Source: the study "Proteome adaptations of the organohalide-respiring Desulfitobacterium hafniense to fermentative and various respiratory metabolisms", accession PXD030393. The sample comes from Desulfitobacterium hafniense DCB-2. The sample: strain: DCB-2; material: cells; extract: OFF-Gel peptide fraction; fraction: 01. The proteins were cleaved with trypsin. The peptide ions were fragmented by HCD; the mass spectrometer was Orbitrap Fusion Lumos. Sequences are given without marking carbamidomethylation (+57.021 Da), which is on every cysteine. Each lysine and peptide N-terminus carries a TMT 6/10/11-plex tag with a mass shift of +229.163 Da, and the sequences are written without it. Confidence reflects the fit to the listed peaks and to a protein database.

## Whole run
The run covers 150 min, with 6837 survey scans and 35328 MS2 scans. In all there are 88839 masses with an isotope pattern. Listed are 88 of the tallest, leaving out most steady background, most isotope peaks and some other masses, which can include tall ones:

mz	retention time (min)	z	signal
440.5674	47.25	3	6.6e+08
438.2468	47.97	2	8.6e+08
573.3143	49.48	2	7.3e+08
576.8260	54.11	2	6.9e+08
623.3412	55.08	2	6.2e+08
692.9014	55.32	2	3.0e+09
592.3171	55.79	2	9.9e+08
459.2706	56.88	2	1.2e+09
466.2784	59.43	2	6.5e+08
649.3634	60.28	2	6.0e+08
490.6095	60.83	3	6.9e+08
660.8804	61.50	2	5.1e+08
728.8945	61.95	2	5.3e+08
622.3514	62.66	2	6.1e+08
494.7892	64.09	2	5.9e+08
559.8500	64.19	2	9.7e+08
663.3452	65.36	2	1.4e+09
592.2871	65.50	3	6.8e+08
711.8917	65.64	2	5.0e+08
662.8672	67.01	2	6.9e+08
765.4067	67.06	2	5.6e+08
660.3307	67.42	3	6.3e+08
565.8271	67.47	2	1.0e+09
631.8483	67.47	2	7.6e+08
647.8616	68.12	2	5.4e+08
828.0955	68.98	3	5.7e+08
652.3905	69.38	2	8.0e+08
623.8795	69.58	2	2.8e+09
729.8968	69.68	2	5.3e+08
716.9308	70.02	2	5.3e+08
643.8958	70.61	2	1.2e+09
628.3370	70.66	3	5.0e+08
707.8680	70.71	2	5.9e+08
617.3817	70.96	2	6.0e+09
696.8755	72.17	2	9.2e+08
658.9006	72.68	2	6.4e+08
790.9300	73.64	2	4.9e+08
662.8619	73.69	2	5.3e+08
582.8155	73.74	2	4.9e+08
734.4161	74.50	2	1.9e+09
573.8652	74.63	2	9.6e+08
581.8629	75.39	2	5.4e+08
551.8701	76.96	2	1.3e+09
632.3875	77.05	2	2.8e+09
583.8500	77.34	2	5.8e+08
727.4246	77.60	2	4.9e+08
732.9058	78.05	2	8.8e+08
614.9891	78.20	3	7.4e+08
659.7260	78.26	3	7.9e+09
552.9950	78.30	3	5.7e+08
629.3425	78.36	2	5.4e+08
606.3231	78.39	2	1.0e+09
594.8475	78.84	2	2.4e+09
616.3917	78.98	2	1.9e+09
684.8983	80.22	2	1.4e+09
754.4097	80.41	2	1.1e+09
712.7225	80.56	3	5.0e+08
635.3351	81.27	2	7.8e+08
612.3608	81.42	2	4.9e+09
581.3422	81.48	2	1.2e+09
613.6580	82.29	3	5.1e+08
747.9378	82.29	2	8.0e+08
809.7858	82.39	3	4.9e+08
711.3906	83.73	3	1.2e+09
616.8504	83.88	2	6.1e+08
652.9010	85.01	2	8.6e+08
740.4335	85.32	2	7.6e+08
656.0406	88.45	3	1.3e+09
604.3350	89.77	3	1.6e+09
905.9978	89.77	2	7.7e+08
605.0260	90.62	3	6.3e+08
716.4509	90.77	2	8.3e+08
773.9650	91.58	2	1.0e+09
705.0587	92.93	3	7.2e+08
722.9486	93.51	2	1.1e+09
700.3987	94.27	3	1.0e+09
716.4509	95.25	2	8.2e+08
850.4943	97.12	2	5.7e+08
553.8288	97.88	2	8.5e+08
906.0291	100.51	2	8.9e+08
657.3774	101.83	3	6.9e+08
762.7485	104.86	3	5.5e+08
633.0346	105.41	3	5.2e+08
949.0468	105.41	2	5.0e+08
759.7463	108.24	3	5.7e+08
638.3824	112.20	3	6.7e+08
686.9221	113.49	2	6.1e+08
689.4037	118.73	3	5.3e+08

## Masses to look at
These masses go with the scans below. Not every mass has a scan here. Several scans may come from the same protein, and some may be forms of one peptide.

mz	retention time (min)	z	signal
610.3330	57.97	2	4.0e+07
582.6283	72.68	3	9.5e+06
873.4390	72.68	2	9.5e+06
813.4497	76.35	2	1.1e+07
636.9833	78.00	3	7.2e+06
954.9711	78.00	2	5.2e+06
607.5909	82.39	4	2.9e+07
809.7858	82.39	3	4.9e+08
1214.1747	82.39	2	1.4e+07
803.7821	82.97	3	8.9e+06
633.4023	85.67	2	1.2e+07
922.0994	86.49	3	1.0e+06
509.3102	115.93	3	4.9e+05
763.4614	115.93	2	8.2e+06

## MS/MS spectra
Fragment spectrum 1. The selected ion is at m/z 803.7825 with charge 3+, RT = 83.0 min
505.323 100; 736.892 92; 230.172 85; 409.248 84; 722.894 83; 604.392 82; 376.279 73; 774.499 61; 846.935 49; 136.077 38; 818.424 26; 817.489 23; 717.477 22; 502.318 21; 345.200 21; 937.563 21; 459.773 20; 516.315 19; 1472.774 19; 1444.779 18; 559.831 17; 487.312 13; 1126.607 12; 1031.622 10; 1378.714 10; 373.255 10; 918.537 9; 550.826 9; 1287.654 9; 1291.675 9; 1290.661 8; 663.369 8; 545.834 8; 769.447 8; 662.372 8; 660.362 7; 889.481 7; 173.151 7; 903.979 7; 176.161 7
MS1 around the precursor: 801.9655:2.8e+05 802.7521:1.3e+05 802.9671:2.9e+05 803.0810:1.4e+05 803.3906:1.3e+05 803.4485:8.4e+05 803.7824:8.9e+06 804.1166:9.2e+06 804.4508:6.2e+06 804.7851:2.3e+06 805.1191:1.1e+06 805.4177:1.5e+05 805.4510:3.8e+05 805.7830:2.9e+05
Hits:
* DKDTLSAD[-18.0106]GEYGLVEK [75%]
* DKDTLSADGE[-18.0106]YGLVEK [5%]
* another sequence or form [20%]
Protein: Major membrane immunogen, membrane-anchored lipoprotein (Dhaf_1503, B8FP30), if the peptide is right
What each peak is, assuming the first: y2 (505.323), b10++ (736.892), intact tag (230.172), b3++ (409.248), y3 (604.392), y1 (376.279), y5 (774.499), b12++ (846.935), imm Y (136.077), b11++ (818.424), b3 (817.489), y4 (717.477), b1 (345.200), y6 (937.563), b4++ (459.773), b5++ (516.315), b10 (1472.774), a10 (1444.779), b6++ (559.831), y2-H2O (487.312), b5 (1031.622), y11 (1378.714), b4 (918.537), b6-H2O++ (550.826), y10 (1291.675), b9-H2O++ (663.369)

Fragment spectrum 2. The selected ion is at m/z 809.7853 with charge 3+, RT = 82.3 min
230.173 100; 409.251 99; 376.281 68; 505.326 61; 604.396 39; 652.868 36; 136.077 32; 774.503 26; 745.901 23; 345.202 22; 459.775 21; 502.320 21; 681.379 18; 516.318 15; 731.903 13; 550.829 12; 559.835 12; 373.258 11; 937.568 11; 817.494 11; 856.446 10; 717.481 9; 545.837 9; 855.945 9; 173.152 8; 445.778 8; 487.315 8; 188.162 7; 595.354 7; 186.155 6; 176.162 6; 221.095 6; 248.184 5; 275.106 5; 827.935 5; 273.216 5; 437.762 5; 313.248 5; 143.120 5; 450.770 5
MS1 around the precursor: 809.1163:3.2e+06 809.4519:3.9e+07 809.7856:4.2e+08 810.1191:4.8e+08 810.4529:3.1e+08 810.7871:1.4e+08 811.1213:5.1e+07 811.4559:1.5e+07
Hits:
* DKDTLSADGEYGLVEK [99%]
Protein: Major membrane immunogen, membrane-anchored lipoprotein (Dhaf_1503, B8FP30)
What each peak is: intact tag (230.173), b3++ (409.251), y1 (376.281), y2 (505.326), y3 (604.396), b8++ (652.868), imm Y (136.077), y5 (774.503), b10++ (745.901), b1 (345.202), b4++ (459.775), b9++ (681.379), b5++ (516.318), b6-H2O++ (550.829), b6++ (559.835), y6 (937.568), b3 (817.494), b12++ 13C (856.446), y4 (717.481), b12++ (855.945), y2-H2O (487.315), b7++ (595.354), YG internal (221.095), b4-H2O++ (450.770)

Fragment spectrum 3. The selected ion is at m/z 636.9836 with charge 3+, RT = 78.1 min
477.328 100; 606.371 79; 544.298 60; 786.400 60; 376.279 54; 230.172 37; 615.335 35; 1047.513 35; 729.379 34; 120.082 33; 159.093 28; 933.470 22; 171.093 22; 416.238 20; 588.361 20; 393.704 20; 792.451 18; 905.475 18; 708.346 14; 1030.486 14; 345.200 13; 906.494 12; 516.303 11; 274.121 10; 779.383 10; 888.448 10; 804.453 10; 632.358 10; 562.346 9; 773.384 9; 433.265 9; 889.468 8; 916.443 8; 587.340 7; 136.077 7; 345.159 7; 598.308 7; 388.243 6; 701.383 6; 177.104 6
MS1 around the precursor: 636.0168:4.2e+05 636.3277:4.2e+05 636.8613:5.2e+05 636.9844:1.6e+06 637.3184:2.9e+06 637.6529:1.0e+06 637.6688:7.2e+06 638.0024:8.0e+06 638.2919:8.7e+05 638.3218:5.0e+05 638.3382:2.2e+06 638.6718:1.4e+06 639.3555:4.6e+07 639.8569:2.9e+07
Hits:
* YAEDAM[+15.9949]YGSGGWK [50%]
* another sequence or form [50%]
Protein: Major membrane immunogen, membrane-anchored lipoprotein (Dhaf_1503, B8FP30), if the peptide is right
What each peak is: y1 (376.279), intact tag (230.172), imm W (159.093), b4 (708.346), b5 (779.383), y2 (562.346), imm Y (136.077)

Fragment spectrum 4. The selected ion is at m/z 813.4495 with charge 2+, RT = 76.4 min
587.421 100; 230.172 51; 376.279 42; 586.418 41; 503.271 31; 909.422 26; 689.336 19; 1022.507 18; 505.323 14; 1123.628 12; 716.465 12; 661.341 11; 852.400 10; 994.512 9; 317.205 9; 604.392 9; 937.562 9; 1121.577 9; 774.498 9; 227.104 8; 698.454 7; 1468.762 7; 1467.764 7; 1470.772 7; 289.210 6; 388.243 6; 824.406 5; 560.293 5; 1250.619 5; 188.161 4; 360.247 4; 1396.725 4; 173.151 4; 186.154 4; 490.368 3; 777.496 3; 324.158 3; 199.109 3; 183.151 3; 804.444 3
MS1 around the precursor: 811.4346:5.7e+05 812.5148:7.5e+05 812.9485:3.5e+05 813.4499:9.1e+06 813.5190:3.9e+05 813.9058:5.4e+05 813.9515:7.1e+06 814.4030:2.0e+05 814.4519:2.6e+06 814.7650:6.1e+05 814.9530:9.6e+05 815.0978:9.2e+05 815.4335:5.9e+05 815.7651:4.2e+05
Against scan 2, this peptide measures about 801.45 Da lighter. The peaks in common include scan 2's y1, y2, y3, y5 and y6.
Hits:
* SADGEYGLVEK [99%]
Protein: Major membrane immunogen, membrane-anchored lipoprotein (Dhaf_1503, B8FP30)
What each peak is: intact tag (230.172), y1 (376.279), b3 (503.271), b7 (909.422), b5 (689.336), b8 (1022.507), y2 (505.323), y8 (1123.628), a5 (661.341), b6 (852.400), a8 (994.512), b1 (317.205), y3 (604.392), y6 (937.562), b9 (1121.577), y5 (774.498), a1 (289.210), b2 (388.243), a6 (824.406), b4 (560.293), b10 (1250.619), a2 (360.247), parent-H2O++ (804.444)

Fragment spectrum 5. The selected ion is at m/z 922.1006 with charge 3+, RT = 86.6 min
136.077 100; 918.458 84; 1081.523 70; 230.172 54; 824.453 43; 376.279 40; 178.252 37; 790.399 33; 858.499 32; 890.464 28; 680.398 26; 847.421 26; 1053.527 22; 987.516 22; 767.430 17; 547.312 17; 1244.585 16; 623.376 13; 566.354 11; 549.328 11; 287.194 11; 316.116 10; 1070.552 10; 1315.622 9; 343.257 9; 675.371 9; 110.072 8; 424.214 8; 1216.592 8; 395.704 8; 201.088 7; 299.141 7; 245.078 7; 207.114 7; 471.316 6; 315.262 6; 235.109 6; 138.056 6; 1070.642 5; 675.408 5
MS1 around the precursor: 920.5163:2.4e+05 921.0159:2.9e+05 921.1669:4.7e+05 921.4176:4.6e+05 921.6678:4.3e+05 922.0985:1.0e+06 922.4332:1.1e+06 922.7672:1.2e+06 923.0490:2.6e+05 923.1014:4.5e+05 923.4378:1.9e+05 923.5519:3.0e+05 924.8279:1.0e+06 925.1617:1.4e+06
Hits:
* GPYQDGAYYAEDAM[+15.9949]YGSGGW[+3.9949]K [90%]
Protein: Major membrane immunogen, membrane-anchored lipoprotein (Dhaf_1503, B8FP30)
What each peak is: imm Y (136.077), b7 (918.458), b8 (1081.523), intact tag (230.172), y6 (824.453), y1 (376.279), b5 (790.399), a7 (890.464), y4 (680.398), b6 (847.421), a8 (1053.527), y7 (987.516), y5 (767.430), b3 (547.312), b9 (1244.585), y3 (623.376), y2 (566.354), y2-NH3 (549.328), b1 (287.194), AED internal (316.116), y8-CH4SO (1070.552), b10 (1315.622), b4 (675.371), a9 (1216.592), AE internal (201.088), ED internal (245.078), AY-CO internal (207.114), AY internal (235.109)

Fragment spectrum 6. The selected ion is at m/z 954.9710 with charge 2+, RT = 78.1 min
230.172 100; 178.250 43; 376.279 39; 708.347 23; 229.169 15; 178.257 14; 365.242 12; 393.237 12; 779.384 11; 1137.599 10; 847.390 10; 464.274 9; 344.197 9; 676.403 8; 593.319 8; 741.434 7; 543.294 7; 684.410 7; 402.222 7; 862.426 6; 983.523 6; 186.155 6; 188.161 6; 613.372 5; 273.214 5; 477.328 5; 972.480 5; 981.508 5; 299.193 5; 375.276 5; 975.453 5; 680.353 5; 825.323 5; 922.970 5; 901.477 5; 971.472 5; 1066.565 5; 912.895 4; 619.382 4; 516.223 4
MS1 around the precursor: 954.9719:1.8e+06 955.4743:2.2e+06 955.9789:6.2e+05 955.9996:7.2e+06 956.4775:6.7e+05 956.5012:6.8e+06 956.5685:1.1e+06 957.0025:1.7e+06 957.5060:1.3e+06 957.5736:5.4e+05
Hits:
* YAEDAM[+15.9949]YGSGGWK [99%]
Protein: Major membrane immunogen, membrane-anchored lipoprotein (Dhaf_1503, B8FP30)
What each peak is: intact tag (230.172), y1 (376.279), b4 (708.347), a1 (365.242), b1 (393.237), b5 (779.384), y9-CH4SO (1137.599), b2 (464.274), y4 (676.403), b3 (593.319), y6-NH3++ (402.222), b6-CH4SO (862.426), y7 (983.523), a4 (680.353), parent-CH4SO++ (922.970), y8-CH4SO (1066.565), y3 (619.382)

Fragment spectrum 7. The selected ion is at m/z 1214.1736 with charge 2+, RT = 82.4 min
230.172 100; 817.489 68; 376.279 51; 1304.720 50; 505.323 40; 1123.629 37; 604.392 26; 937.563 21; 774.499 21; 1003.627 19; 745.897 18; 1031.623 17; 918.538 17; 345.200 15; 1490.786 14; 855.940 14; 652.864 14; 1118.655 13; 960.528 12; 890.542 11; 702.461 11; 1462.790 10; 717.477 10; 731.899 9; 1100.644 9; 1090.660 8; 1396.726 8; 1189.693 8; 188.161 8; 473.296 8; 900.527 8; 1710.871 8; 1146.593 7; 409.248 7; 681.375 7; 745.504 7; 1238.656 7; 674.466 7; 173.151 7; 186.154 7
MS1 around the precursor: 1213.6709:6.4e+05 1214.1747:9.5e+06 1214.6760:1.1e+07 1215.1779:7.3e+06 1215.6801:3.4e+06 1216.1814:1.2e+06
The same neutral mass as scan 2, in a different charge state and at about the same time. The peaks in common include scan 2's b10++, b12++, y1, y2, y3, y4, y5 and y6.
Hits:
* DKDTLSADGEYGLVEK [99%]
Protein: Major membrane immunogen, membrane-anchored lipoprotein (Dhaf_1503, B8FP30)
What each peak is: intact tag (230.172), b3 (817.489), y1 (376.279), b8 (1304.720), y2 (505.323), y8 (1123.629), y3 (604.392), y6 (937.563), y5 (774.499), a5 (1003.627), b10++ (745.897), b5 (1031.623), b4 (918.538), b1 (345.200), b10 (1490.786), b12++ (855.940), b8++ (652.864), b6 (1118.655), a4 (890.542), b2 (702.461), a10 (1462.790), y4 (717.477), b6-H2O (1100.644), a6 (1090.660), y11 (1396.726), b7 (1189.693), KD internal (473.296), b4-H2O (900.527), b12 (1710.871), b9++ (681.375), y9 (1238.656), a2 (674.466)

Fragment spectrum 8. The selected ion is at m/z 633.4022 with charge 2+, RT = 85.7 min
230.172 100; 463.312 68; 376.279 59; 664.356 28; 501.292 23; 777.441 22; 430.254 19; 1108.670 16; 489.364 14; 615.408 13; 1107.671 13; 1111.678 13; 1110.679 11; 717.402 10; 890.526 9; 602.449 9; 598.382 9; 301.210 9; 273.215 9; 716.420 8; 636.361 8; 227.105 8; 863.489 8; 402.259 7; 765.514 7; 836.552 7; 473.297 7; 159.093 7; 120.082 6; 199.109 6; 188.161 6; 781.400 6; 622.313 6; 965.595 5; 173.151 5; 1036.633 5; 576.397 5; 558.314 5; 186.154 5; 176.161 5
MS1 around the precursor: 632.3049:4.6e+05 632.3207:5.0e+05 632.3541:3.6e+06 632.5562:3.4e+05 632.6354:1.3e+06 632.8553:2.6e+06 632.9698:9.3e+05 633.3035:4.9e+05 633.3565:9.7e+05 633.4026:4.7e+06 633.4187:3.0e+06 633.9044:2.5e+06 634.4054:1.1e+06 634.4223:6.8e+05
Hits:
* AEAYLLK [99%]
Protein: Major membrane immunogen, membrane-anchored lipoprotein (Dhaf_1503, B8FP30)
What each peak is: intact tag (230.172), y1 (376.279), b4 (664.356), b3 (501.292), b5 (777.441), b2 (430.254), y2 (489.364), b6 (890.526), y3 (602.449), b1 (301.210), a1 (273.215), a4 (636.361), a2 (402.259), y4 (765.514), y5 (836.552), a3 (473.297), y6 (965.595)

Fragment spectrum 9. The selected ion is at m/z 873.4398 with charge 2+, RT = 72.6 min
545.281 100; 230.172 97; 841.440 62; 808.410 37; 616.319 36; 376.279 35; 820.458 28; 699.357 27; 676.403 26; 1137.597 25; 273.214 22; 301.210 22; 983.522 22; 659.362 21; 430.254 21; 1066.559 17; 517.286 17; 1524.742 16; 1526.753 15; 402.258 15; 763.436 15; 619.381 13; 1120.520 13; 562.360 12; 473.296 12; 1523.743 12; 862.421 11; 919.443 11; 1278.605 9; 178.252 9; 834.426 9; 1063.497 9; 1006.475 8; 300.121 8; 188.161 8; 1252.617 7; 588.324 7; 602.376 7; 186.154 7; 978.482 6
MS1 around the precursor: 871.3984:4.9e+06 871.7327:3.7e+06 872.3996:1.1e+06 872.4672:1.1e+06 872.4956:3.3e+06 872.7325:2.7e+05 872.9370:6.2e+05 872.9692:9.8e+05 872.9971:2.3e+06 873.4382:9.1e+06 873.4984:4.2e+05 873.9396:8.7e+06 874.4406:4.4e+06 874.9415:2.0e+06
Against scan 6, the neutral mass is about 163.06 Da lighter. The peaks in common include that scan's y1, y3, y4 and y7. Moved by the same mass: scan 6's b2 to 301.210 (b1 here), b3 to 430.254 (b2 here), b4 to 545.281 (b3 here), b5 to 616.319 (b4 here).
Hits:
* AEDAM[+15.9949]YGSGGWK [99%]
Protein: Major membrane immunogen, membrane-anchored lipoprotein (Dhaf_1503, B8FP30)
What each peak is: b3 (545.281), intact tag (230.172), parent-CH4SO++ (841.440), b4 (616.319), y1 (376.279), y6 (820.458), b5-CH4SO (699.357), y4 (676.403), y9-CH4SO (1137.597), a1 (273.214), b1 (301.210), y7 (983.522), b2 (430.254), y8-CH4SO (1066.559), a3 (517.286), a2 (402.258), y5 (763.436), y3 (619.381), b10-CH4SO (1120.520), y2 (562.360), b6-CH4SO (862.421), b7-CH4SO (919.443), b9-CH4SO (1063.497), b8-CH4SO (1006.475), a4 (588.324)

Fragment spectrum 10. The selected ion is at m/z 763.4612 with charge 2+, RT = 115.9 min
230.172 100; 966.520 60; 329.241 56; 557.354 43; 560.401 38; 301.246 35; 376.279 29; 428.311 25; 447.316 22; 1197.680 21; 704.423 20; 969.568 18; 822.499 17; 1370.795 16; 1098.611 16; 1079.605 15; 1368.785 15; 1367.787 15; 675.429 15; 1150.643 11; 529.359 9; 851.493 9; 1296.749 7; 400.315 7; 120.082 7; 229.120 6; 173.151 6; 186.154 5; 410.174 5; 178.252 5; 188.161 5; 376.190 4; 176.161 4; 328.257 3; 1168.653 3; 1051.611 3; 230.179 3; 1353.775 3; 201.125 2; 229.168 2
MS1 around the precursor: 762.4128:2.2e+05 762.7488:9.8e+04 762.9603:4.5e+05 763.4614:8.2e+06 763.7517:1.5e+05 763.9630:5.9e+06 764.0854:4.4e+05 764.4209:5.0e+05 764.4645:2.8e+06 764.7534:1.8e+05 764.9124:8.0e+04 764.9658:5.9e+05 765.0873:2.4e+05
Hits:
* VVEFFDLAK [99%]
Protein: Major membrane immunogen, membrane-anchored lipoprotein (Dhaf_1503, B8FP30)
What each peak is: intact tag (230.172), b6 (966.520), b1 (329.241), b3 (557.354), y3 (560.401), a1 (301.246), y1 (376.279), b2 (428.311), y2 (447.316), y8 (1197.680), b4 (704.423), y6 (969.568), y5 (822.499), y7 (1098.611), b7 (1079.605), y4 (675.429), b8 (1150.643), a3 (529.359), b5 (851.493), a2 (400.315), imm F (120.082), VE internal (229.120), FFD internal (410.174), VEF internal (376.190), a7 (1051.611), VE-CO internal (201.125)

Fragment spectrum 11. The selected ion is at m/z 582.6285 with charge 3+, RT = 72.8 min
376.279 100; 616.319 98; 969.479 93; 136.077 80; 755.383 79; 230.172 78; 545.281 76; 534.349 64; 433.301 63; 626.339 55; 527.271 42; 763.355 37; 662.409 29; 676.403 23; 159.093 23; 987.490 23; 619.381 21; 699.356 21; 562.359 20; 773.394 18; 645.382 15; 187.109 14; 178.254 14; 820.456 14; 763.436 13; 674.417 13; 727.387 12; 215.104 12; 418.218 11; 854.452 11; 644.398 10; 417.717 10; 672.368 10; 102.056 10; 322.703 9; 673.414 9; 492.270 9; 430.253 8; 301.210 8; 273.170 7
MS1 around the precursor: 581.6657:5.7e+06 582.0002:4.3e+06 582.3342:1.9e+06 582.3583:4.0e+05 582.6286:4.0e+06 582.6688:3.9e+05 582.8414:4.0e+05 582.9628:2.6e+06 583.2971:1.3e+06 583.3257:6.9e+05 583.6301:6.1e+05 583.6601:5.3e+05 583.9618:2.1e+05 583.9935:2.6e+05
Same neutral mass as scan 9, at another charge and at about the same time. Shared peaks include that scan's b3, b4, y1, y2, y3, y4, y5 and y6.
Hits:
* AEDAM[+15.9949]YGSGGWK [99%]
Protein: Major membrane immunogen, membrane-anchored lipoprotein (Dhaf_1503, B8FP30)
What each peak is: y1 (376.279), b4 (616.319), imm Y (136.077), intact tag (230.172), b3 (545.281), b3-H2O (527.271), b5 (763.355), y4 (676.403), imm W (159.093), y3 (619.381), b5-CH4SO (699.356), y2 (562.359), y6 (820.456), y5 (763.436), imm E (102.056), y7++ (492.270), b2 (430.253), b1 (301.210), y2-NH3++ (273.170)

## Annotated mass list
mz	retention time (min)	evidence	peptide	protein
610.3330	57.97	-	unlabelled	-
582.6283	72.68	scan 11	AEDAM[+15.9949]YGSGGWK	Major membrane immunogen, membrane-anchored lipoprotein (B8FP30)
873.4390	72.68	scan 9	AEDAM[+15.9949]YGSGGWK	Major membrane immunogen, membrane-anchored lipoprotein (B8FP30)
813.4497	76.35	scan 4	SADGEYGLVEK	Major membrane immunogen, membrane-anchored lipoprotein (B8FP30)
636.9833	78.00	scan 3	YAEDAM[+15.9949]YGSGGWK (only a guess)	Major membrane immunogen, membrane-anchored lipoprotein (B8FP30), if the peptide is right
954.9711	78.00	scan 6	YAEDAM[+15.9949]YGSGGWK	Major membrane immunogen, membrane-anchored lipoprotein (B8FP30)
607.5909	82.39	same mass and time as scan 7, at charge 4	DKDTLSADGEYGLVEK	Major membrane immunogen, membrane-anchored lipoprotein (B8FP30)
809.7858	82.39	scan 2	DKDTLSADGEYGLVEK	Major membrane immunogen, membrane-anchored lipoprotein (B8FP30)
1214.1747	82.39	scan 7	DKDTLSADGEYGLVEK	Major membrane immunogen, membrane-anchored lipoprotein (B8FP30)
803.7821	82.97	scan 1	DKDTLSAD[-18.0106]GEYGLVEK (uncertain)	Major membrane immunogen, membrane-anchored lipoprotein (B8FP30), if the peptide is right
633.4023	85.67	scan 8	AEAYLLK	Major membrane immunogen, membrane-anchored lipoprotein (B8FP30)
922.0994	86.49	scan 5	GPYQDGAYYAEDAM[+15.9949]YGSGGW[+3.9949]K	Major membrane immunogen, membrane-anchored lipoprotein (B8FP30)
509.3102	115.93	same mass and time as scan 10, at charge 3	VVEFFDLAK	Major membrane immunogen, membrane-anchored lipoprotein (B8FP30)
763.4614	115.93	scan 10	VVEFFDLAK	Major membrane immunogen, membrane-anchored lipoprotein (B8FP30)

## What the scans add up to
- Scans 2, 4, 5, 6, 7, 8, 9, 10 and 11: 7 peptides of Major membrane immunogen, membrane-anchored lipoprotein (Dhaf_1503, B8FP30). These scans cover residues 167-187, 214-229, 243-249 and 275-283 of its 415 residues. Scans 1 and 3 may belong here too.